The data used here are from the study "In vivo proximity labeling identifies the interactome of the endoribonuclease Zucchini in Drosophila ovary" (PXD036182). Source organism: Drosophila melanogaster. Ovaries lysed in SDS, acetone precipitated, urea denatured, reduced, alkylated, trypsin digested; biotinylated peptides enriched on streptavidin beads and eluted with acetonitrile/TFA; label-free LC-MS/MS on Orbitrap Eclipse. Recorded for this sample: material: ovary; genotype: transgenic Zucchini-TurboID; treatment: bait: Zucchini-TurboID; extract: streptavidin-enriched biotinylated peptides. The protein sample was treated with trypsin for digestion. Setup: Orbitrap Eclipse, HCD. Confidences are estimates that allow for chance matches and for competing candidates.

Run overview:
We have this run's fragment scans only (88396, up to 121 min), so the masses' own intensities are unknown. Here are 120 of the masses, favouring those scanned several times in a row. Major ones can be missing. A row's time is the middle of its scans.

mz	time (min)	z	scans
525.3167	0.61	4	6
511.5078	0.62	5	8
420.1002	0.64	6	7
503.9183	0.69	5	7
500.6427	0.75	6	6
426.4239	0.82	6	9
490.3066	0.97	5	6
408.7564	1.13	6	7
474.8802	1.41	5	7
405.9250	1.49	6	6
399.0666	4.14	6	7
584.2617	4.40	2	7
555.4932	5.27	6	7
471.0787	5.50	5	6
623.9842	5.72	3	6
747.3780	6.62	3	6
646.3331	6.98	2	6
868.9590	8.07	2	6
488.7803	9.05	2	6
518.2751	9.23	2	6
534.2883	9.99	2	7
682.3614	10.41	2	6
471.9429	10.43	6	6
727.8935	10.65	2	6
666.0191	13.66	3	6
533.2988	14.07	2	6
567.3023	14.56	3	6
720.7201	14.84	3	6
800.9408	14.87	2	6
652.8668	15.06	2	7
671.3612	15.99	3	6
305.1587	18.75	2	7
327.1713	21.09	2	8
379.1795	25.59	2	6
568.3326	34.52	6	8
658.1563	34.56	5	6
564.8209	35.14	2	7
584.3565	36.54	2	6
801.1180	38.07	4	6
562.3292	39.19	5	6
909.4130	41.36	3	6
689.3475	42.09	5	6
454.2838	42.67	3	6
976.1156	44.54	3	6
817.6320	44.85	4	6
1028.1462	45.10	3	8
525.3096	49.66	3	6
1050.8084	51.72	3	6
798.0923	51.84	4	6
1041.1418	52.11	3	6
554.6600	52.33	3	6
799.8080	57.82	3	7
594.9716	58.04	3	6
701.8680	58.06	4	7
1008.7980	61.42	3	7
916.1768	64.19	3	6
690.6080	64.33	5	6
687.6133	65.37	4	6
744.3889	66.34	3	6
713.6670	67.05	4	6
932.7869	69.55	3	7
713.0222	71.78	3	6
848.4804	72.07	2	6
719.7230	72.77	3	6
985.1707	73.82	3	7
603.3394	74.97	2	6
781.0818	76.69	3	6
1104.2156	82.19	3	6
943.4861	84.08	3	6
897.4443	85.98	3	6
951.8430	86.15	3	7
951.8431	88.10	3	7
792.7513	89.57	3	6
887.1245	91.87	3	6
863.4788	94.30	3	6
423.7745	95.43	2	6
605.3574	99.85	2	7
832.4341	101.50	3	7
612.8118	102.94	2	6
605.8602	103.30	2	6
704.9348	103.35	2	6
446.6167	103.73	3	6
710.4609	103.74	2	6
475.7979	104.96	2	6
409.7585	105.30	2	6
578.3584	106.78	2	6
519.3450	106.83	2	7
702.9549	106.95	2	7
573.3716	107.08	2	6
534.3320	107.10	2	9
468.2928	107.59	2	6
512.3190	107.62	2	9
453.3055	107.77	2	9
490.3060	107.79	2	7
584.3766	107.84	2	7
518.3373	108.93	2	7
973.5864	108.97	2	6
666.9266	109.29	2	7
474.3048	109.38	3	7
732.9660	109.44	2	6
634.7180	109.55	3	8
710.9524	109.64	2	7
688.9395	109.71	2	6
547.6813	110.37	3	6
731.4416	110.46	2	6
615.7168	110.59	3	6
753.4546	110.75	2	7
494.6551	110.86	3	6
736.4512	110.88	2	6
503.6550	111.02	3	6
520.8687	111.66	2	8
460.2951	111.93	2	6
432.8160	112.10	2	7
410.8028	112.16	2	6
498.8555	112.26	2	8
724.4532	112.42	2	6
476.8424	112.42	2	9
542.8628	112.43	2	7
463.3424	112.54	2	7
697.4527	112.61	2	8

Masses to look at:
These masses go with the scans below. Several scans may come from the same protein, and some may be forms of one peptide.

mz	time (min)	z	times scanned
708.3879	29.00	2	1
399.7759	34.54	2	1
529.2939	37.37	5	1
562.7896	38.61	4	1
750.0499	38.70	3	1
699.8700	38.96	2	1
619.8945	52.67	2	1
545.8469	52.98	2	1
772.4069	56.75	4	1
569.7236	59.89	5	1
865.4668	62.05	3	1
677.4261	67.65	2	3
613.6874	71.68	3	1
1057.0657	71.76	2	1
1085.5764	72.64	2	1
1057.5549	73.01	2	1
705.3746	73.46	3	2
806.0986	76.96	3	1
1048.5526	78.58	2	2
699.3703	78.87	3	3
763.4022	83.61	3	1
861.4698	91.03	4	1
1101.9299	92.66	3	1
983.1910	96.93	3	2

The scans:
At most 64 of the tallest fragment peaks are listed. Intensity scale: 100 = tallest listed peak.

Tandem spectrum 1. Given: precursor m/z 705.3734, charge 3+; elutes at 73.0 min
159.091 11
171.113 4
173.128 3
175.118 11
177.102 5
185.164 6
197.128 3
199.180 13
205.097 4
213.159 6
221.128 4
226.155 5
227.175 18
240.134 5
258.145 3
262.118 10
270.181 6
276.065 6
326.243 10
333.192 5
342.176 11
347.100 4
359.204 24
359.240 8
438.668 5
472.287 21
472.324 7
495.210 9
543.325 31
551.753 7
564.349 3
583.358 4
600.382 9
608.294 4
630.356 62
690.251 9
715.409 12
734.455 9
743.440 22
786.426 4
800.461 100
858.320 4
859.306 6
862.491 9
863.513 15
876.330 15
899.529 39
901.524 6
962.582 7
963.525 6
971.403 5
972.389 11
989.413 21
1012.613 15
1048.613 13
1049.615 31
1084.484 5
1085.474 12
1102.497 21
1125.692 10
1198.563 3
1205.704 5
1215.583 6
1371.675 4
Matched peaks: 159.091 [immonium W]; 171.113 [internal GI]; 175.118 [y1]; 185.164 [internal LV-CO]; 199.180 [internal LL-CO]; 213.159 [internal LV]; 227.175 [internal LL]; 240.134 [internal GIS-H2O]; 258.145 [internal GIS]; 270.181 [internal LVG]; 276.065 [b2]; 326.243 [internal LLV]; 342.176 [y3-NH3]; 347.100 [b3]; 359.204 [y3]; 472.287 [y4]; 543.325 [y5]; 630.356 [y6]; 690.251 [b6]; 743.440 [y7]; 800.461 [y8]; 858.320 [b7-H2O]; 859.306 [b7-NH3]; 876.330 [b7]; 899.529 [y9]; 971.403 [b8-H2O]; 972.389 [b8-NH3]; 989.413 [b8]; 1012.613 [y10]; 1084.484 [b9-H2O]; 1085.474 [b9-NH3]; 1102.497 [b9]; 1125.692 [y11]; 1198.563 [b10-NH3]; 1215.583 [b10]; 1371.675 [b12]
Proposed sequence: C(+57.02)N(+0.98)ASQQWLLLVGISALPSR, probability 0.99

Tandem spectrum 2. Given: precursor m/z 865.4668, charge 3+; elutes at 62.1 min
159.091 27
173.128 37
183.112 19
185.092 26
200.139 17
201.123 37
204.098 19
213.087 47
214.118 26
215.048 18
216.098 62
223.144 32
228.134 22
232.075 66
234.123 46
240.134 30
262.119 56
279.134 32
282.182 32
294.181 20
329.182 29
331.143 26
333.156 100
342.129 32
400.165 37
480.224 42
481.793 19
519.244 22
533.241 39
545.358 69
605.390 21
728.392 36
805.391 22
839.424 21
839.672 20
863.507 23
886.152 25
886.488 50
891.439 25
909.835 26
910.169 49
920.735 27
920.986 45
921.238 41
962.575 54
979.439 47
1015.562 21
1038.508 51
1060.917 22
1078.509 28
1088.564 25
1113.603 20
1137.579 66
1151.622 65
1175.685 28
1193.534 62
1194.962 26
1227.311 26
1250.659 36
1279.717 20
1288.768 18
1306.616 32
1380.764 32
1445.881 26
Matched peaks: 214.118 [b2]; 481.793 [b9++]; 863.507 [b8]; 962.575 [b9]; 979.439 [y8]; 1078.509 [y9]; 1175.685 [b12]; 1193.534 [y10]; 1288.768 [b13]; 1306.616 [y11]
Proposed sequence: VNPSRLPVVVGGLLDVDC(+57.02)SEDIIK, probability 0.90

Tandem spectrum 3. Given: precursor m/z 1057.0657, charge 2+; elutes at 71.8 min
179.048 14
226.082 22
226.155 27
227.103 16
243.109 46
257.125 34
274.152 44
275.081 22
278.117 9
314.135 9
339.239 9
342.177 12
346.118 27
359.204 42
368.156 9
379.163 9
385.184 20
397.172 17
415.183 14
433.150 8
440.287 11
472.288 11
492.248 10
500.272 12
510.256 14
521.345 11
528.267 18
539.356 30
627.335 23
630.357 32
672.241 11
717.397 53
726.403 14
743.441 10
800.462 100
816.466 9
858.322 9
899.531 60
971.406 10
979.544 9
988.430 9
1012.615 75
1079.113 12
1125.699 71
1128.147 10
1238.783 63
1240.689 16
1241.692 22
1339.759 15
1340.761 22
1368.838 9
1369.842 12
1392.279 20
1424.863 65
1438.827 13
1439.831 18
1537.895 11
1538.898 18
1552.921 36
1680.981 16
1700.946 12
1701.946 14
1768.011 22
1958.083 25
Compared with scan 1, the neutral mass is about 0.98 Da lighter. The peaks in common include that scan's y3, y4, y6, y7, y8, y9, y10 and y11. Shifted by that mass: scan 1's b2 to 275.081, b3 to 346.118, b8 to 988.430.
Matched peaks: 257.125 [internal QQ]; 275.081 [b2]; 342.177 [y3-NH3]; 346.118 [b3]; 359.204 [y3]; 433.150 [b4]; 472.288 [y4]; 630.357 [y6]; 672.241 [b6-NH3]; 743.441 [y7]; 800.462 [y8]; 858.322 [b7-NH3]; 899.531 [y9]; 971.406 [b8-NH3]; 988.430 [b8]; 1012.615 [y10]; 1125.699 [y11]; 1238.783 [y12]; 1424.863 [y13]; 1552.921 [y14]; 1680.981 [y15]; 1768.011 [y16]
Proposed sequence: C(+57.02)NASQQWLLLVGISALPSR, probability 0.99

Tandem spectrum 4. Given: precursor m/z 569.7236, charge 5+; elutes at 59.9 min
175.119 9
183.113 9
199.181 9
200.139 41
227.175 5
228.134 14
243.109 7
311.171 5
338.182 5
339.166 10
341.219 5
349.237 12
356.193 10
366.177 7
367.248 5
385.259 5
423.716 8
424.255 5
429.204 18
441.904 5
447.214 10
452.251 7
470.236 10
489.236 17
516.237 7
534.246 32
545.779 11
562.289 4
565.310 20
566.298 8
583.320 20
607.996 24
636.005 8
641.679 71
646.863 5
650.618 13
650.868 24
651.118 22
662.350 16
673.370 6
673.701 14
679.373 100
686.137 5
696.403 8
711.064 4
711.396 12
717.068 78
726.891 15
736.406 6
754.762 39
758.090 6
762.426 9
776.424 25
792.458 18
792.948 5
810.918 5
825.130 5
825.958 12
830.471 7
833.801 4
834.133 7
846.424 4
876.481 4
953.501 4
Matched peaks: 175.119 [y1]; 199.181 [internal LL-CO]; 200.139 [a2]; 227.175 [internal LL]; 228.134 [b2]; 243.109 [internal QN]; 338.182 [b3-H2O]; 339.166 [b3-NH3]; 341.219 [internal NLL]; 356.193 [b3]; 441.904 [y10+++]; 447.214 [y7-NH3++]; 470.236 [b4]; 565.310 [y4]; 566.298 [b5-NH3]; 583.320 [b5]; 607.996 [y15+++]; 641.679 [y16+++]; 662.350 [y10++]; 679.373 [y17+++]; 696.403 [b6]; 717.068 [y18+++]; 754.762 [y19+++]; 792.458 [y20+++]; 810.918 [y13-NH3++]; 830.471 [y21+++]; 953.501 [y16-NH3++]
Proposed sequence: NLQNLLILTAIKADRTRVMDYINR, probability 0.90

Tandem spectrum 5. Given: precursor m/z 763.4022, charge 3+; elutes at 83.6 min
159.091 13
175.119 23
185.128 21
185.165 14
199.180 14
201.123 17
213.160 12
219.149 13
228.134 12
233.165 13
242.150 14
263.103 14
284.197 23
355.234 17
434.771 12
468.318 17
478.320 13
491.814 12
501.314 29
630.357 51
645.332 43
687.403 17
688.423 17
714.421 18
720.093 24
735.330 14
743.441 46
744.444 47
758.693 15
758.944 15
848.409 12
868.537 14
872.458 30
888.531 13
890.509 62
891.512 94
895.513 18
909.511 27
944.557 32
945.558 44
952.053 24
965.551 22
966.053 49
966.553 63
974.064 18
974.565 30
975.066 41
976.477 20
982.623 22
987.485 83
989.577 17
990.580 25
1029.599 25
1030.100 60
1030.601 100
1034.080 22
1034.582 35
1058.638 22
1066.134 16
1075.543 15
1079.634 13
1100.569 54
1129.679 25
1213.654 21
Matched peaks: 175.119 [y1]; 263.103 [b2]; 645.332 [y5]; 735.330 [b7]; 848.409 [b8]; 872.458 [y7]; 976.477 [b9]; 987.485 [y8]; 1075.543 [b10]; 1100.569 [y9]; 1213.654 [y10]
Proposed sequence: FDVNTSAIQVLIDQVNNLER, probability 0.99

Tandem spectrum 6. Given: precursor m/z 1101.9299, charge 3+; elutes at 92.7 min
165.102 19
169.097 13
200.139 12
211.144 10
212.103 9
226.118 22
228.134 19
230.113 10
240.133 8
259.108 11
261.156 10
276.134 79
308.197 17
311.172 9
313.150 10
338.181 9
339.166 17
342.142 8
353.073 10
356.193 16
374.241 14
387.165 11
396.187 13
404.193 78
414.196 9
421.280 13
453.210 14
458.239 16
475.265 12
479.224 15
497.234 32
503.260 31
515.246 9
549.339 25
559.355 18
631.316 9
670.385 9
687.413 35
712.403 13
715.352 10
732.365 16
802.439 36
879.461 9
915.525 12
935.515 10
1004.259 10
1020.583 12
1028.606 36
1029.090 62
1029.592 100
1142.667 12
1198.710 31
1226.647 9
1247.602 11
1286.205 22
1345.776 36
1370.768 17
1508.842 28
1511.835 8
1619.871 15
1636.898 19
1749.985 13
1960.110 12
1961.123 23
Matched peaks: 169.097 [internal PA]; 200.139 [internal QV-CO]; 211.144 [internal PL]; 212.103 [internal QT-H2O]; 226.118 [internal PAG]; 228.134 [internal QV]; 230.113 [internal QT]; 259.108 [b2-NH3]; 261.156 [y2]; 276.134 [b2]; 308.197 [internal PPL]; 313.150 [internal PAGS]; 356.193 [internal QQV]; 374.241 [y3]; 387.165 [b3-NH3]; 404.193 [b3]; 414.196 [internal LDQG]; 421.280 [internal PPLL]; 475.265 [a4]; 503.260 [b4]; 515.246 [internal PAGSTT]; 549.339 [internal PPLLQ]; 559.355 [y5]; 631.316 [b5]; 670.385 [y6-NH3]; 687.413 [y6]; 712.403 [internal PPLLQY]; 732.365 [b6]; 802.439 [y7]; 915.525 [y8]; 1020.583 [y18-NH3++]; 1028.606 [y9]; 1029.090 [y18++]; 1029.592 [y18++ iso1]; 1198.710 [y11]; 1286.205 [y24++]; 1345.776 [y12]; 1508.842 [y13]; 1619.871 [y14-NH3]; 1636.898 [y14]; 1749.985 [y15]; 1960.110 [y17]; 1961.123 [y17 iso1]
Proposed sequence: FQQVQTPAGSTTPPLLQYFGILLDQGKLNK as its M+1 isotope, probability 0.99

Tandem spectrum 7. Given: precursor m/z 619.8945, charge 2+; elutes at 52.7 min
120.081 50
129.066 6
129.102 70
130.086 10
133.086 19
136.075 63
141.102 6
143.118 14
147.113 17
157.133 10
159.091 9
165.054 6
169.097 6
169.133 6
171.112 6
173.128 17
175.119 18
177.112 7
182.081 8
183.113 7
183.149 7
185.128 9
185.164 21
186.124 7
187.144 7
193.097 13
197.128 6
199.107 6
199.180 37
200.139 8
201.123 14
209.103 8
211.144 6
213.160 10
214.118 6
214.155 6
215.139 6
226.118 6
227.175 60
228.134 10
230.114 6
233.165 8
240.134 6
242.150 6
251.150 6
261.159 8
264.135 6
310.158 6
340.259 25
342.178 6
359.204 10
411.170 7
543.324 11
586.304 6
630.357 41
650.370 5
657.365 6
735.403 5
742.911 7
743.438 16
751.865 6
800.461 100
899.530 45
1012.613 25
Relative to scan 3, this peptide measures about 874.34 Da lighter. Recurring here: scan 3's y3, y6, y7, y8, y9 and y10.
Matched peaks: 143.118 [internal GI-CO]; 157.133 [internal AL-CO]; 171.112 [internal GI]; 173.128 [internal IS-CO]; 175.119 [y1]; 183.113 [internal IS-H2O]; 183.149 [internal LP-CO]; 185.128 [internal AL]; 185.164 [internal LV-CO]; 199.180 [a2]; 201.123 [internal IS]; 211.144 [internal LP]; 213.160 [internal LV]; 227.175 [b2]; 340.259 [b3]; 342.178 [y3-NH3]; 359.204 [y3]; 543.324 [y5]; 630.357 [y6]; 743.438 [y7]; 800.461 [y8]; 899.530 [y9]; 1012.613 [y10]
Proposed sequence: LLLVGISALPSR, probability 0.99

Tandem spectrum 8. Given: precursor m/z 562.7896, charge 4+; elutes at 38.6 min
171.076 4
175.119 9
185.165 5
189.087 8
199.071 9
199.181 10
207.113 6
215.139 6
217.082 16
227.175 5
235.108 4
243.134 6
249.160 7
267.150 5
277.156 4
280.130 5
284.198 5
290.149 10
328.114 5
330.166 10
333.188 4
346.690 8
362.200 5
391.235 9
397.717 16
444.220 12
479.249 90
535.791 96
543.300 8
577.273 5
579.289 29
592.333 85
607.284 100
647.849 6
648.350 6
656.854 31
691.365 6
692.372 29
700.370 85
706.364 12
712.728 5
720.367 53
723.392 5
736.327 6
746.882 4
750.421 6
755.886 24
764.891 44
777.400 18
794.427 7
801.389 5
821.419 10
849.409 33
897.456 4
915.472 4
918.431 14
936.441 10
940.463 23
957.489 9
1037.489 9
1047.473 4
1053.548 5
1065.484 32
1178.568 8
Matched peaks: 175.119 [y1]; 189.087 [internal ES-CO]; 199.071 [internal ES-H2O]; 199.181 [internal LI-CO]; 207.113 [internal YA-CO]; 215.139 [internal IE-CO]; 217.082 [internal ES]; 227.175 [internal LI]; 235.108 [internal YA]; 243.134 [internal IE]; 249.160 [internal YI-CO]; 277.156 [internal YI]; 330.166 [internal IES]; 333.188 [y3]; 362.200 [y6++]; 397.717 [y7++]; 444.220 [b4]; 479.249 [y8++]; 535.791 [y9++]; 543.300 [y5-NH3]; 579.289 [a5]; 592.333 [y10++]; 607.284 [b5]; 647.849 [y11-H2O++]; 648.350 [y11-H2O++ iso1]; 656.854 [y11++]; 691.365 [y12-H2O++]; 692.372 [a6]; 700.370 [y12++]; 706.364 [y6-NH3]; 720.367 [b6]; 723.392 [y6]; 755.886 [y13-H2O++]; 764.891 [y13++]; 777.400 [y7-NH3]; 794.427 [y7]; 821.419 [a7]; 849.409 [b7]; 918.431 [b8-H2O]; 936.441 [b8]; 940.463 [y8-NH3]; 957.489 [y8]; 1037.489 [a9]; 1047.473 [b9-H2O]; 1053.548 [y9-NH3]; 1065.484 [b9]; 1178.568 [b10]
Proposed sequence: ARESYIESELIYAYARTGR, probability 0.99

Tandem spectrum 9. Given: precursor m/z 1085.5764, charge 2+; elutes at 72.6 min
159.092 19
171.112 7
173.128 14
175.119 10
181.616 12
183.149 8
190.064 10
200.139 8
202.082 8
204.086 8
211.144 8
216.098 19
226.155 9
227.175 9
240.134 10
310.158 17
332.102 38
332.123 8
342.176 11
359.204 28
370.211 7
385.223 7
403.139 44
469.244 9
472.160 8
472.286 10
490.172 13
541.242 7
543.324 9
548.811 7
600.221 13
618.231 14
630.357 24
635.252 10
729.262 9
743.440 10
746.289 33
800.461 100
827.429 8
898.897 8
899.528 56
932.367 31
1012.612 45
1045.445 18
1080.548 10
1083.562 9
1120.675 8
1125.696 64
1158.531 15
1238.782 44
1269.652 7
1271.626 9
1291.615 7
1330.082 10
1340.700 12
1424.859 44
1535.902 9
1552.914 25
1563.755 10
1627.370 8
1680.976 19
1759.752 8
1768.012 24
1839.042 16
Compared with scan 3, the neutral mass is about 57.02 Da heavier. Shared peaks include that scan's y9, y10, y11, y12, y13, y14, y15 and y16. Shifted by that mass: scan 3's b2 to 332.102, b3 to 403.139, b4 to 490.172, b8 to 1045.445.
Matched peaks: 159.092 [immonium W]; 171.112 [internal GI]; 175.119 [y1]; 183.149 [internal LP-CO]; 190.064 [a1]; 211.144 [internal LP]; 216.098 [internal SQ]; 227.175 [internal LL]; 332.102 [b2]; 342.176 [y3-NH3]; 359.204 [y3]; 403.139 [b3]; 472.160 [b4-H2O]; 472.286 [y4]; 490.172 [b4]; 543.324 [y5]; 600.221 [b5-H2O]; 618.231 [b5]; 630.357 [y6]; 729.262 [b6-NH3]; 743.440 [y7]; 746.289 [b6]; 800.461 [y8]; 899.528 [y9]; 932.367 [b7]; 1012.612 [y10]; 1045.445 [b8]; 1125.696 [y11]; 1158.531 [b9]; 1238.782 [y12]; 1271.626 [b10]; 1424.859 [y13]; 1535.902 [y14-NH3]; 1552.914 [y14]; 1680.976 [y15]; 1768.012 [y16]; 1839.042 [y17]
Proposed sequence: (+57.02)-C(+57.02)NASQQWLLLVGISALPSR, probability 0.70

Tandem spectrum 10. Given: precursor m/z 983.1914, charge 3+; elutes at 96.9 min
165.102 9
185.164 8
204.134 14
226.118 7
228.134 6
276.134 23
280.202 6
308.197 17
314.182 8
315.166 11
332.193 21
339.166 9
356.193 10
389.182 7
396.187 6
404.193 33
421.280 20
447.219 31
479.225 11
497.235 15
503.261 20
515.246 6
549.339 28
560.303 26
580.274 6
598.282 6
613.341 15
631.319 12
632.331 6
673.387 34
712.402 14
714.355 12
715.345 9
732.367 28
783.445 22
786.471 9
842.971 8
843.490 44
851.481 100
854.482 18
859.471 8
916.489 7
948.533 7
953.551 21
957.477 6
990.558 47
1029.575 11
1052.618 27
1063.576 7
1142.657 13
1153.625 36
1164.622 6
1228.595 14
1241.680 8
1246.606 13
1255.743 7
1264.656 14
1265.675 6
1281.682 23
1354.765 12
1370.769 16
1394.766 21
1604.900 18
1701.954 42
Matched peaks: 204.134 [y2]; 226.118 [internal PAG]; 228.134 [internal QV]; 276.134 [b2]; 308.197 [internal PPL]; 314.182 [y3-H2O]; 315.166 [y3-NH3]; 332.193 [y3]; 356.193 [internal QQV]; 404.193 [b3]; 421.280 [internal PPLL]; 447.219 [y4]; 503.261 [b4]; 515.246 [internal PAGSTT]; 549.339 [internal PPLLQ]; 560.303 [y5]; 631.319 [b5]; 673.387 [y6]; 712.402 [internal PPLLQY]; 714.355 [b6-H2O]; 715.345 [b6-NH3]; 732.367 [b6]; 786.471 [y7]; 842.971 [y15-NH3++]; 843.490 [y8]; 851.481 [y15++]; 957.477 [b9]; 990.558 [y9]; 1153.625 [y10]; 1228.595 [b12-H2O]; 1246.606 [b12]; 1264.656 [y11-NH3]; 1281.682 [y11]; 1394.766 [y12]; 1604.900 [y14]; 1701.954 [y15]
Proposed sequence: FQQVQTPAGSTTPPLLQYFGILLDQGK, probability 0.99

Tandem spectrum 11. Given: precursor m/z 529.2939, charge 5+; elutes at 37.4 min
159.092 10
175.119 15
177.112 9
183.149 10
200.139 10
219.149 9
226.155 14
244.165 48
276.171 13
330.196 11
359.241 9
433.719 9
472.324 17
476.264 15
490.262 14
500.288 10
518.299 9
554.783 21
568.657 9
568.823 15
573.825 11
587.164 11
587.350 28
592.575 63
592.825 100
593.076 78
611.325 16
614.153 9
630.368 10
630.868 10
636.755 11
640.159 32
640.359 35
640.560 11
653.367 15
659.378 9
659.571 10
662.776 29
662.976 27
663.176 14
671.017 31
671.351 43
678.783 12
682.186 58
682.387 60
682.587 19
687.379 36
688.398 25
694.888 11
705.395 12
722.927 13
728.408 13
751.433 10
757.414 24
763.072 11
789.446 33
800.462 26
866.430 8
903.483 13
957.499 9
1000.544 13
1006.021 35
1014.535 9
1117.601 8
Matched peaks: 159.092 [immonium W]; 226.155 [y2-H2O]; 244.165 [y2]; 276.171 [b2]; 500.288 [y8++]; 573.825 [y9++]; 630.368 [y10++]; 630.868 [y10++ iso1]; 694.888 [y11++]; 728.408 [y17+++]; 751.433 [y12++]; 757.414 [y18+++]
Proposed sequence: FKPSKMREHLELFWSRVNIPK, probability 0.90

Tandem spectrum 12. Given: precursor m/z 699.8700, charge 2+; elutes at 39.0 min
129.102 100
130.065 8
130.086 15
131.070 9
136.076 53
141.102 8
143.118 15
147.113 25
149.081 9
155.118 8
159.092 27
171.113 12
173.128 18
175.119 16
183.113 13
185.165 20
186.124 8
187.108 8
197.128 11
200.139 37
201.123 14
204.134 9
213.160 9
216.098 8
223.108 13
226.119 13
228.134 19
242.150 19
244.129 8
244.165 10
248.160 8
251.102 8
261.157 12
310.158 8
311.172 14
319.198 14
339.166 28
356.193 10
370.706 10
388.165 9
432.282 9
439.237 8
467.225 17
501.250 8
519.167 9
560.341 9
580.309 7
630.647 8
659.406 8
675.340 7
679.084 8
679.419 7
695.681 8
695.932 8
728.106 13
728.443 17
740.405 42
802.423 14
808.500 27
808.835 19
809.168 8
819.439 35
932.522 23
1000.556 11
Matched peaks: 129.102 [y1-H2O]; 130.086 [y1-NH3]; 147.113 [y1]; 248.160 [y2]; 311.172 [a3]; 319.198 [y3]; 339.166 [b3]; 356.193 [internal NLQ]; 388.165 [internal C(+57.02)VQ]; 432.282 [y4]; 467.225 [b4]; 501.250 [internal QIC(+57.02)V]; 560.341 [y5]; 580.309 [b5]; 659.406 [y6]; 819.439 [y7]; 932.522 [y8]
Proposed sequence: (-17.03)-QNLQIC(+57.02)VQIATK, probability 0.90

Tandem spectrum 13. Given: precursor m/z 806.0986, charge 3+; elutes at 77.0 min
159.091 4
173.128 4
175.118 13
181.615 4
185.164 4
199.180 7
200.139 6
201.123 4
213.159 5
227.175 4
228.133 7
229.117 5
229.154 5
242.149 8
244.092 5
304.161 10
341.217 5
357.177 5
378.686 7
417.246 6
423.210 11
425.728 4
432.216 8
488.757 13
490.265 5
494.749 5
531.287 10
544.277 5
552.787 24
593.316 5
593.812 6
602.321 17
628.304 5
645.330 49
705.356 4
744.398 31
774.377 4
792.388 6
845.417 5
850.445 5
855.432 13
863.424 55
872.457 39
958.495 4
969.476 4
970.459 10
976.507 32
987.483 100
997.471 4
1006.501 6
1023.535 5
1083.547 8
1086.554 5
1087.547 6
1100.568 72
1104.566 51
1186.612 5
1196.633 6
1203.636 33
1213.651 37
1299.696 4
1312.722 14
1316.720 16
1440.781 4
Against scan 5, this peptide measures about 128.09 Da heavier. The peaks in common include scan 5's y1, y5, y7, y8, y9 and y10. Shifted by that mass: that scan's b7 to 863.424 (b8 here), b8 to 976.507 (b9 here), b9 to 1104.566 (b10 here), b10 to 1203.636 (b11 here).
Matched peaks: 175.118 [y1]; 185.164 [internal VL-CO]; 199.180 [internal LI-CO]; 200.139 [internal QV-CO]; 201.123 [internal ID-CO]; 213.159 [internal VL]; 227.175 [internal LI]; 228.133 [internal QV]; 229.117 [internal ID]; 242.149 [internal IQ]; 244.092 [internal DQ]; 304.161 [y2]; 341.217 [internal IQV]; 357.177 [internal IDQ]; 417.246 [y3]; 423.210 [b8-H2O++]; 432.216 [b8++]; 488.757 [b9++]; 490.265 [b4]; 531.287 [y4]; 544.277 [b10-NH3++]; 552.787 [b10++]; 593.316 [b11-H2O++]; 593.812 [b11-NH3++]; 602.321 [b11++]; 628.304 [y5-NH3]; 645.330 [y5]; 705.356 [b6]; 744.398 [y6]; 774.377 [b7-H2O]; 792.388 [b7]; 845.417 [b8-H2O]; 855.432 [y7-NH3]; 863.424 [b8]; 872.457 [y7]; 958.495 [b9-H2O]; 969.476 [y8-H2O]; 970.459 [y8-NH3]; 976.507 [b9]; 987.483 [y8]; 1083.547 [y9-NH3]; 1086.554 [b10-H2O]; 1087.547 [b10-NH3]; 1100.568 [y9]; 1104.566 [b10]; 1186.612 [b11-NH3]; 1196.633 [y10-NH3]; 1203.636 [b11]; 1213.651 [y10]; 1299.696 [b12-NH3]; 1312.722 [y11]; 1316.720 [b12]; 1440.781 [y12]
Proposed sequence: KFDVNTSAIQVLIDQVNNLER, probability 0.99

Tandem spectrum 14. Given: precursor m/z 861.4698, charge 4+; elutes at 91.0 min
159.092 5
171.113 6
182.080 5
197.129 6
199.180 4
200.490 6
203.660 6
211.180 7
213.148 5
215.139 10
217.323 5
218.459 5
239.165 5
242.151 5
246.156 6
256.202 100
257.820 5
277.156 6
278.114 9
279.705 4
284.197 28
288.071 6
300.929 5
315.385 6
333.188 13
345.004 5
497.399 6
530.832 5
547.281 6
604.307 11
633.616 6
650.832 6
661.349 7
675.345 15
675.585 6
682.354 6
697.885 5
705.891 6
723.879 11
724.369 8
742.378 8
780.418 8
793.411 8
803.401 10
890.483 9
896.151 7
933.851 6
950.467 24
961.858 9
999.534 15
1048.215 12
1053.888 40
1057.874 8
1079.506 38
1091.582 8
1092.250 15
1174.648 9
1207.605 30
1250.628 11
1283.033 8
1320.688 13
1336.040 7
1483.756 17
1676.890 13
Matched peaks: 171.113 [b1]; 197.129 [internal IT-H2O]; 215.139 [internal IT]; 246.156 [y2]; 256.202 [a2]; 277.156 [internal LY]; 278.114 [internal YN]; 284.197 [b2]; 333.188 [y3]; 547.281 [y5]; 604.307 [y11++]; 675.345 [b5]; 742.378 [y13++]; 803.401 [y8]; 890.483 [y24+++]; 950.467 [y9]; 999.534 [y27+++]; 1053.888 [y28+++]; 1079.506 [y10]; 1091.582 [y29+++]; 1207.605 [y11]; 1320.688 [y12]; 1483.756 [y13]
Proposed sequence: (+57.02)-LLYNNVSNFARLAITLVYLKEFQGAVDSAR, probability 0.35

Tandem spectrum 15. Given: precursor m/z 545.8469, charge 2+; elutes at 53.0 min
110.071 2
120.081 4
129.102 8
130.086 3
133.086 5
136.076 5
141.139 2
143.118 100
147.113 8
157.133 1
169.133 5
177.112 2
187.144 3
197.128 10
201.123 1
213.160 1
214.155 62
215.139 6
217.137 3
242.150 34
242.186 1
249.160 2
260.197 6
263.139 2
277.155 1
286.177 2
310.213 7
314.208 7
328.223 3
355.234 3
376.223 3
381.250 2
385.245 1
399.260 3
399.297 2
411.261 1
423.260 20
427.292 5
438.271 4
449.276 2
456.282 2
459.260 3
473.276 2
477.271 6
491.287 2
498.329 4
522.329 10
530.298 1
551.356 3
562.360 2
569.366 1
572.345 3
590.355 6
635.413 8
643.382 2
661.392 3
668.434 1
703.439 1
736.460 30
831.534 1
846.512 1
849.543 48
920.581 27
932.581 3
Matched peaks: 129.102 [y1-H2O]; 130.086 [y1-NH3]; 136.076 [immonium Y]; 143.118 [a1]; 147.113 [y1]; 187.144 [internal IT-CO]; 197.128 [internal IT-H2O]; 213.160 [internal LV]; 214.155 [a2]; 215.139 [internal IT]; 242.150 [b2]; 242.186 [y2-H2O]; 249.160 [internal YL-CO]; 260.197 [y2]; 263.139 [internal VY]; 277.155 [internal YL]; 286.177 [internal AIT]; 310.213 [internal ITL-H2O]; 314.208 [internal TLV]; 328.223 [internal ITL]; 355.234 [b3]; 376.223 [internal LVY]; 399.260 [internal AITL]; 423.260 [y3]; 427.292 [internal ITLV]; 438.271 [b4-H2O]; 456.282 [b4]; 477.271 [internal TLVY]; 522.329 [y4]; 551.356 [b5-H2O]; 569.366 [b5]; 635.413 [y5]; 668.434 [b6]; 736.460 [y6]; 831.534 [y7-H2O]; 849.543 [y7]; 920.581 [y8]
Proposed sequence: (+57.02)-LAITLVYLK, probability 0.85

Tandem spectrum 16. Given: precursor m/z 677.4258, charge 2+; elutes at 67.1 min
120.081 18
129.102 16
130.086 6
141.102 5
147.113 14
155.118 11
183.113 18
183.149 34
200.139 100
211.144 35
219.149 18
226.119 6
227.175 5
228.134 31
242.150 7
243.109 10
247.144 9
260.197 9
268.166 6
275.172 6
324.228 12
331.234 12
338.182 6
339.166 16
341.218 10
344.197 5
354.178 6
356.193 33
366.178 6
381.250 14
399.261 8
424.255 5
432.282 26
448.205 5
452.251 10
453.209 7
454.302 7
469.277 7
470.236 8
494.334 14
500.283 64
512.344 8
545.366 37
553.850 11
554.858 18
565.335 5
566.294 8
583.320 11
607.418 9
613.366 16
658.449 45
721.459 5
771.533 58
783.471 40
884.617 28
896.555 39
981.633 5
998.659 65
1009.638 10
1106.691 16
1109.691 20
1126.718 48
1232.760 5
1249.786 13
Compared with scan 4, this peptide measures about 1490.74 Da lighter. Shared peaks include scan 4's b2, b3, b4 and b5.
Matched peaks: 129.102 [y1-H2O]; 130.086 [y1-NH3]; 147.113 [y1]; 200.139 [a2]; 227.175 [internal LL]; 228.134 [b2]; 242.150 [internal LQ]; 243.109 [internal QN]; 260.197 [y2]; 331.234 [y3]; 338.182 [b3-H2O]; 339.166 [b3-NH3]; 341.218 [internal NLL]; 356.193 [b3]; 399.261 [internal ILTA]; 432.282 [y4]; 453.209 [b4-NH3]; 454.302 [internal NLLI]; 469.277 [internal LQNL]; 470.236 [b4]; 545.366 [y5]; 554.858 [y10-H2O++]; 566.294 [b5-NH3]; 583.320 [b5]; 658.449 [y6]; 771.533 [y7]; 884.617 [y8]; 981.633 [y9-NH3]; 998.659 [y9]; 1109.691 [y10-NH3]; 1126.718 [y10]
Proposed sequence: NLQNLLILTAIK, probability 0.99

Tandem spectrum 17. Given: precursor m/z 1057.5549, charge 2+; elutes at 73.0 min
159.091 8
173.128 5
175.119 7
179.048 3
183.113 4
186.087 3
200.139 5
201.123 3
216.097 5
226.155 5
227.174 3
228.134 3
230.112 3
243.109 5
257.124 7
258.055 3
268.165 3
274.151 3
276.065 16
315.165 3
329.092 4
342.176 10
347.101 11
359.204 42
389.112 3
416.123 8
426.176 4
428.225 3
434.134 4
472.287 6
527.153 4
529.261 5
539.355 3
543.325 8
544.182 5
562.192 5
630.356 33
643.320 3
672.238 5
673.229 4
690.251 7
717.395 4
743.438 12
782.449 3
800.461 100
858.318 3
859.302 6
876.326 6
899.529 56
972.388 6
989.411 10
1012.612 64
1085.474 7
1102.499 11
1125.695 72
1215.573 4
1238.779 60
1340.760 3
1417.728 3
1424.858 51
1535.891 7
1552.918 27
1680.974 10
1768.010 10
Same neutral mass as scan 1, at another charge and at about the same time. The peaks in common include scan 1's y4, y5, y6, y7, y8, y9, y10 and y11.
Matched peaks: 159.091 [immonium W]; 173.128 [internal IS-CO]; 175.119 [y1]; 183.113 [internal IS-H2O]; 201.123 [internal IS]; 216.097 [internal SQ]; 227.174 [internal LL]; 257.124 [internal QQ]; 258.055 [b2-H2O]; 276.065 [b2]; 329.092 [b3-H2O]; 342.176 [y3-NH3]; 347.101 [b3]; 359.204 [y3]; 416.123 [b4-H2O]; 428.225 [internal QWL]; 434.134 [b4]; 472.287 [y4]; 543.325 [y5]; 544.182 [b5-H2O]; 562.192 [b5]; 630.356 [y6]; 672.238 [b6-H2O]; 673.229 [b6-NH3]; 690.251 [b6]; 743.438 [y7]; 782.449 [y8-H2O]; 800.461 [y8]; 858.318 [b7-H2O]; 859.302 [b7-NH3]; 876.326 [b7]; 899.529 [y9]; 972.388 [b8-NH3]; 989.411 [b8]; 1012.612 [y10]; 1085.474 [b9-NH3]; 1102.499 [b9]; 1125.695 [y11]; 1215.573 [b10]; 1238.779 [y12]; 1424.858 [y13]; 1535.891 [y14-NH3]; 1552.918 [y14]; 1680.974 [y15]; 1768.010 [y16]
Proposed sequence: C(+57.02)N(+0.98)ASQQWLLLVGISALPSR, probability 0.99

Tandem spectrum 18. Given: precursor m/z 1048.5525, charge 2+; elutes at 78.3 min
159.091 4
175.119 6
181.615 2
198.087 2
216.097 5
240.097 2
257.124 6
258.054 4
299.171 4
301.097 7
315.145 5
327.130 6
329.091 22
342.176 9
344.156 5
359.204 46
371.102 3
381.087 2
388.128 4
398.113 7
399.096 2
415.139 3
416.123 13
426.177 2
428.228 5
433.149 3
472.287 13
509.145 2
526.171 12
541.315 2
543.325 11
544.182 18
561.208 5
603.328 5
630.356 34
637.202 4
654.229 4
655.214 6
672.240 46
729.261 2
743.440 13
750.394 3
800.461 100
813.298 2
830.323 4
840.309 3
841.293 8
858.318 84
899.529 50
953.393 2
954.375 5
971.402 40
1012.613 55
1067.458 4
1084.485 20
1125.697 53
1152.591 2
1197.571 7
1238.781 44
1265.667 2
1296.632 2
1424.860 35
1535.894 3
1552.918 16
Against scan 3, the neutral mass is about 17.03 Da lighter. Shared peaks include that scan's y7, y8, y9, y10, y11, y12, y13 and y14. Shifted by that mass: scan 3's b2 to 258.054, b3 to 329.091, b4 to 416.123, b8 to 971.402.
Matched peaks: 159.091 [immonium W]; 175.119 [y1]; 198.087 [internal SQ-H2O]; 216.097 [internal SQ]; 257.124 [internal QQ]; 258.054 [b2]; 301.097 [a3]; 315.145 [internal QW]; 329.091 [b3]; 342.176 [y3-NH3]; 344.156 [internal SQQ]; 359.204 [y3]; 388.128 [a4]; 398.113 [b4-H2O]; 399.096 [b4-NH3]; 416.123 [b4]; 428.228 [internal QWL]; 472.287 [y4]; 526.171 [b5-H2O]; 541.315 [internal QWLL]; 543.325 [y5]; 544.182 [b5]; 630.356 [y6]; 654.229 [b6-H2O]; 655.214 [b6-NH3]; 672.240 [b6]; 743.440 [y7]; 800.461 [y8]; 830.323 [a7]; 840.309 [b7-H2O]; 841.293 [b7-NH3]; 858.318 [b7]; 899.529 [y9]; 953.393 [b8-H2O]; 954.375 [b8-NH3]; 971.402 [b8]; 1012.613 [y10]; 1067.458 [b9-NH3]; 1084.485 [b9]; 1125.697 [y11]; 1197.571 [b10]; 1238.781 [y12]; 1296.632 [b11]; 1424.860 [y13]; 1535.894 [y14-NH3]; 1552.918 [y14]
Proposed sequence: C(+57.02)N(-17.03)ASQQWLLLVGISALPSR, probability 0.75

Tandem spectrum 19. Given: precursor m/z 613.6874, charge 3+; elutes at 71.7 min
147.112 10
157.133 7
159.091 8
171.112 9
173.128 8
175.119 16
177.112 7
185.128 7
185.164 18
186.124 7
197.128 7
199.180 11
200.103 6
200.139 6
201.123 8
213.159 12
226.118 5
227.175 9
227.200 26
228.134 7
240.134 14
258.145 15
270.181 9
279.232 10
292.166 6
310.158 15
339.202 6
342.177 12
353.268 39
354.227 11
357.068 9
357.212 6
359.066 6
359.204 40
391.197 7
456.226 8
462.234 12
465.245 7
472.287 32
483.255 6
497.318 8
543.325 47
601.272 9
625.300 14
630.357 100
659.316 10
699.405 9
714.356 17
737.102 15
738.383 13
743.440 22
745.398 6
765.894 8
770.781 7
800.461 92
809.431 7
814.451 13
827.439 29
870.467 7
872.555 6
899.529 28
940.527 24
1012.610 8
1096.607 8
Against scan 3, this peptide measures about 274.08 Da lighter. Recurring here: that scan's y3, y4, y6, y7, y8, y9 and y10. Moved by the same mass: scan 3's b8 to 714.356 (b6 here).
Matched peaks: 157.133 [internal AL-CO]; 159.091 [immonium W]; 171.112 [internal GI]; 173.128 [internal IS-CO]; 175.119 [y1]; 185.128 [internal AL]; 185.164 [internal LV-CO]; 199.180 [internal LL-CO]; 201.123 [internal IS]; 213.159 [internal LV]; 227.175 [internal LL]; 228.134 [y4-NH3++]; 240.134 [internal GIS-H2O]; 258.145 [internal GIS]; 270.181 [internal LVG]; 342.177 [y3-NH3]; 357.212 [internal VGIS]; 359.204 [y3]; 472.287 [y4]; 543.325 [y5]; 601.272 [b5]; 630.357 [y6]; 714.356 [b6]; 743.440 [y7]; 800.461 [y8]; 809.431 [b7-H2O]; 827.439 [b7]; 899.529 [y9]; 940.527 [b8]; 1012.610 [y10]; 1096.607 [b10]
Proposed sequence: ASQQWLLLVGISALPSR, probability 0.99

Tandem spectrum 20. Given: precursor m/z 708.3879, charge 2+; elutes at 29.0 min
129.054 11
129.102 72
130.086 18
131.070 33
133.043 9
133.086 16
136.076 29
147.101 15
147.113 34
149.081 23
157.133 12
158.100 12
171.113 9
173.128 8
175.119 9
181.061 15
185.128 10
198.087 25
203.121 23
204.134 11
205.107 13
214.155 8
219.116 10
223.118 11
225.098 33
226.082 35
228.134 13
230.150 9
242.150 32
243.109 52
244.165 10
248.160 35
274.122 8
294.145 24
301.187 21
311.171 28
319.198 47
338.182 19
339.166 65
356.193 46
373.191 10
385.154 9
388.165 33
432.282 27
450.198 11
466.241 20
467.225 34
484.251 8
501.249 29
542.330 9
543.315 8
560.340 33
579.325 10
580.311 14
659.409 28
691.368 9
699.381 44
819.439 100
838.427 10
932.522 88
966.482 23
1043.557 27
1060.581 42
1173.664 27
Against scan 12, this peptide measures about 17.04 Da heavier. Shared peaks include that scan's y1, y2, y3, y4, y5, y6, y7 and y8. Moved by the same mass: that scan's b3 to 356.193, b4 to 484.251.
Matched peaks: 129.102 [y1-H2O]; 130.086 [y1-NH3]; 133.043 [immonium C(cam)]; 147.113 [y1]; 157.133 [internal IA-CO]; 185.128 [internal IA]; 214.155 [internal LQ-CO]; 225.098 [b2-H2O]; 226.082 [b2-NH3]; 228.134 [internal NL]; 230.150 [y2-H2O]; 242.150 [internal LQ]; 243.109 [b2]; 248.160 [y2]; 274.122 [internal IC(+57.02)]; 301.187 [y3-H2O]; 319.198 [y3]; 338.182 [b3-H2O]; 339.166 [b3-NH3]; 356.193 [b3]; 373.191 [internal IC(+57.02)V]; 388.165 [internal C(+57.02)VQ]; 432.282 [y4]; 466.241 [b4-H2O]; 467.225 [b4-NH3]; 484.251 [b4]; 501.249 [internal QIC(+57.02)V]; 542.330 [y5-H2O]; 543.315 [y5-NH3]; 560.340 [y5]; 579.325 [b5-H2O]; 580.311 [b5-NH3]; 659.409 [y6]; 699.381 [p-H2O++]; 819.439 [y7]; 838.427 [b7-H2O]; 932.522 [y8]; 966.482 [b8-H2O]; 1043.557 [y9-NH3]; 1060.581 [y9]; 1173.664 [y10]
Proposed sequence: QNLQIC(+57.02)VQIATK, probability 0.99

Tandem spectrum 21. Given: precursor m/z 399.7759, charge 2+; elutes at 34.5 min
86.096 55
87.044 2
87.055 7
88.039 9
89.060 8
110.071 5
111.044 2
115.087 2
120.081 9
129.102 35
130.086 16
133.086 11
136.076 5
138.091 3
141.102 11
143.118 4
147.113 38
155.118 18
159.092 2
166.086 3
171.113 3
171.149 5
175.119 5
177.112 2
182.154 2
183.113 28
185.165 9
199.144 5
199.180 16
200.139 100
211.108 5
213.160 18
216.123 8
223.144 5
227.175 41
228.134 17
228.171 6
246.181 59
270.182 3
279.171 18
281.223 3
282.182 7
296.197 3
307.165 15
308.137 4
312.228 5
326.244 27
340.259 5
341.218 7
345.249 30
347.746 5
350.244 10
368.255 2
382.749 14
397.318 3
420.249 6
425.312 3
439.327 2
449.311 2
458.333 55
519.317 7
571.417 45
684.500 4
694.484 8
Matched peaks: 86.096 [immonium L/I]; 87.055 [a1]; 129.102 [y1-H2O]; 130.086 [y1-NH3]; 147.113 [y1]; 171.149 [internal VV-CO]; 185.165 [internal LV-CO]; 199.144 [internal VV]; 199.180 [internal LI-CO]; 200.139 [a2]; 211.108 [b2-NH3]; 213.160 [internal LV]; 227.175 [internal LI]; 228.134 [b2]; 228.171 [y2-H2O]; 246.181 [y2]; 312.228 [internal LVV]; 326.244 [internal ILV]; 340.259 [internal LIL]; 341.218 [b3]; 345.249 [y3]; 425.312 [internal ILVV]; 439.327 [internal LILV]; 458.333 [y4]; 571.417 [y5]; 684.500 [y6]
Proposed sequence: NLILVVK, probability 0.95

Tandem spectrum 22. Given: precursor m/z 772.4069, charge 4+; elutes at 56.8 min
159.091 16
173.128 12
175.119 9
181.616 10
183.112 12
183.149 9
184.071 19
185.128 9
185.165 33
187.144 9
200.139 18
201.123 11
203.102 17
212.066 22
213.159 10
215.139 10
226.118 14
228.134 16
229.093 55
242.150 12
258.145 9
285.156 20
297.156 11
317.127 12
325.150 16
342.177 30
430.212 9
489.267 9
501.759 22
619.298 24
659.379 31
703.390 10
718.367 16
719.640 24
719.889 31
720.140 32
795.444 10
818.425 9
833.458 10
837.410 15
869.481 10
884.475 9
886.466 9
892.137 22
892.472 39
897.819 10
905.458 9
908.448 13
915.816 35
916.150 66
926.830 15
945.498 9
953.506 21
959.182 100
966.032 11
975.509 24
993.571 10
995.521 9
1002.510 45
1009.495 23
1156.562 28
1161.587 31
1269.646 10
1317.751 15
Matched peaks: 200.139 [y2-H2O]; 201.123 [y2-NH3]; 212.066 [b2-NH3]; 229.093 [b2]; 242.150 [internal LAG]; 325.150 [b3-NH3]; 342.177 [b3]; 489.267 [y5]; 837.410 [y8]; 892.137 [y24+++]; 892.472 [y24+++ iso1]; 908.448 [y9]; 915.816 [y25+++]; 916.150 [y25+++ iso1]; 953.506 [y26+++]; 966.032 [b17++]; 1009.495 [y10]; 1156.562 [y11]; 1269.646 [y12]
Proposed sequence: NNLAGAEDLFVRKFNKLFTAGQYAEAAK, probability 0.90

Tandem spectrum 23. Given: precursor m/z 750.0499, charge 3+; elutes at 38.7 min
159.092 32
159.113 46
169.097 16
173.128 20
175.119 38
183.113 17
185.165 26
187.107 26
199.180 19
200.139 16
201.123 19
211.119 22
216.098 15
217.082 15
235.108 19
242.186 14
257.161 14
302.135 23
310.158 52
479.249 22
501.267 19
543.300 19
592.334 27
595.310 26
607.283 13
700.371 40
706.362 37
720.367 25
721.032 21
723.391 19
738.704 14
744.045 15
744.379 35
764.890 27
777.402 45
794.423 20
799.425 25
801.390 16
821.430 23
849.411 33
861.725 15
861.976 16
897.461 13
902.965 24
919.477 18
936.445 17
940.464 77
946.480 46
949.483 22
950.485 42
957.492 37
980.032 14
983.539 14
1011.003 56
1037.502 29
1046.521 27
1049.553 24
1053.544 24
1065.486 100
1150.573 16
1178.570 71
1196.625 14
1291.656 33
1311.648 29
The same neutral mass as scan 8, in a different charge state and at about the same time. The peaks in common include scan 8's y1, y6, y7, y8, y8++, y10++, y12++ and y13++.
Matched peaks: 175.119 [y1]; 211.119 [b2-NH3]; 217.082 [internal ES]; 235.108 [internal YA]; 479.249 [y8++]; 543.300 [y5-NH3]; 592.334 [y10++]; 607.283 [b5]; 700.371 [y12++]; 706.362 [y6-NH3]; 720.367 [b6]; 723.391 [y6]; 744.045 [p-H2O+++]; 744.379 [p-NH3+++]; 764.890 [y13++]; 777.402 [y7-NH3]; 794.423 [y7]; 821.430 [y14++]; 849.411 [b7]; 902.965 [y15++]; 936.445 [b8]; 940.464 [y8-NH3]; 946.480 [y16++]; 949.483 [b16-H2O++]; 957.492 [y8]; 1011.003 [y17++]; 1053.544 [y9-NH3]; 1065.486 [b9]; 1150.573 [a10]; 1178.570 [b10]; 1291.656 [b11]
Proposed sequence: ARESYIESELIYAYARTGR, probability 0.99

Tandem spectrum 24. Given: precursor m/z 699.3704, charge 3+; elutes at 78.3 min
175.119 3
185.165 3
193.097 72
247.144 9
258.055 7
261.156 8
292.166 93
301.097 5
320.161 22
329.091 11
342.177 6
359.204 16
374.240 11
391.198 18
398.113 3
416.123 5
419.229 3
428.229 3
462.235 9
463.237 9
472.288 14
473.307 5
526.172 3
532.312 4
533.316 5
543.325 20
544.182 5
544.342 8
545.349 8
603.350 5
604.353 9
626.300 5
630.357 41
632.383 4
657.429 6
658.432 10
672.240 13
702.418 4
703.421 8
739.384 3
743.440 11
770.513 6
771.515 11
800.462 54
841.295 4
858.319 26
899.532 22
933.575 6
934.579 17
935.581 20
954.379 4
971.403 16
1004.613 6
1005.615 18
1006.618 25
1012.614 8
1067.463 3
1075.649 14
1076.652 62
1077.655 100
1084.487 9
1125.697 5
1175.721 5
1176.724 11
Compared with scan 3, the neutral mass is about 17.03 Da lighter. The peaks in common include scan 3's y3, y4, y6, y7, y8, y9, y10 and y11. Moved by the same mass: that scan's b2 to 258.055, b3 to 329.091, b4 to 416.123, b8 to 971.403.
Matched peaks: 175.119 [y1]; 258.055 [b2]; 301.097 [a3]; 329.091 [b3]; 342.177 [y3-NH3]; 359.204 [y3]; 398.113 [b4-H2O]; 416.123 [b4]; 428.229 [internal QWL]; 472.288 [y4]; 526.172 [b5-H2O]; 543.325 [y5]; 544.182 [b5]; 630.357 [y6]; 672.240 [b6]; 743.440 [y7]; 800.462 [y8]; 841.295 [b7-NH3]; 858.319 [b7]; 899.532 [y9]; 954.379 [b8-NH3]; 971.403 [b8]; 1012.614 [y10]; 1067.463 [b9-NH3]; 1084.487 [b9]; 1125.697 [y11]
Proposed sequence: C(+57.02)N(-17.03)ASQQWLLLVGISALPSR, probability 0.75

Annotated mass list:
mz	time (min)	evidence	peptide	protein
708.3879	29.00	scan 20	QNLQIC(+57.02)VQIATK	Chc
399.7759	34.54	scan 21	NLILVVK	Chc
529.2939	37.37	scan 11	FKPSKMREHLELFWSRVNIPK	Chc
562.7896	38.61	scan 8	ARESYIESELIYAYARTGR	Chc
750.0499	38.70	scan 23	ARESYIESELIYAYARTGR	Chc
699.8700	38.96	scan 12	(-17.03)-QNLQIC(+57.02)VQIATK	Chc
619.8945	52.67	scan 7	LLLVGISALPSR	Chc
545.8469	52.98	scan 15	(+57.02)-LAITLVYLK	Chc
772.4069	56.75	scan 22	NNLAGAEDLFVRKFNKLFTAGQYAEAAK	Chc
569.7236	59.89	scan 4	NLQNLLILTAIKADRTRVMDYINR	Chc
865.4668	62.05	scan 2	VNPSRLPVVVGGLLDVDC(+57.02)SEDIIK	Chc
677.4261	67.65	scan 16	NLQNLLILTAIK	Chc
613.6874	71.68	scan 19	ASQQWLLLVGISALPSR	Chc
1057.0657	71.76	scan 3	C(+57.02)NASQQWLLLVGISALPSR	Chc
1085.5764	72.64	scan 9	(+57.02)-C(+57.02)NASQQWLLLVGISALPSR (uncertain)	Chc, if the peptide is right
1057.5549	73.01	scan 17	C(+57.02)N(+0.98)ASQQWLLLVGISALPSR	Chc
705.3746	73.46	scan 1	C(+57.02)N(+0.98)ASQQWLLLVGISALPSR	Chc
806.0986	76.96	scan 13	KFDVNTSAIQVLIDQVNNLER	Chc
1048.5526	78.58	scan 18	C(+57.02)N(-17.03)ASQQWLLLVGISALPSR (uncertain)	Chc, if the peptide is right
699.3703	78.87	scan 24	C(+57.02)N(-17.03)ASQQWLLLVGISALPSR (uncertain)	Chc, if the peptide is right
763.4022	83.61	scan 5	FDVNTSAIQVLIDQVNNLER	Chc
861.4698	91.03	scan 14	(+57.02)-LLYNNVSNFARLAITLVYLKEFQGAVDSAR (only a guess)	Chc, if the peptide is right
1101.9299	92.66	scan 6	FQQVQTPAGSTTPPLLQYFGILLDQGKLNK as its M+1 isotope	Chc
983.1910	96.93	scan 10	FQQVQTPAGSTTPPLLQYFGILLDQGK	Chc

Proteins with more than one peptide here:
- Scans 1, 2, 3, 4, 5, 6, 7, 8, 10, 11, 12, 13, 15, 16, 17, 19, 20, 21, 22 and 23: 16 peptides of Clathrin heavy chain (Chc, P29742). These scans cover residues 158-176, 355-382, 401-430, 678-689, 808-838, 1024-1047, 1075-1095, 1165-1183, 1228-1236 and 1328-1348 of its 1678 residues. Scans 9, 14, 18 and 24 may belong here too.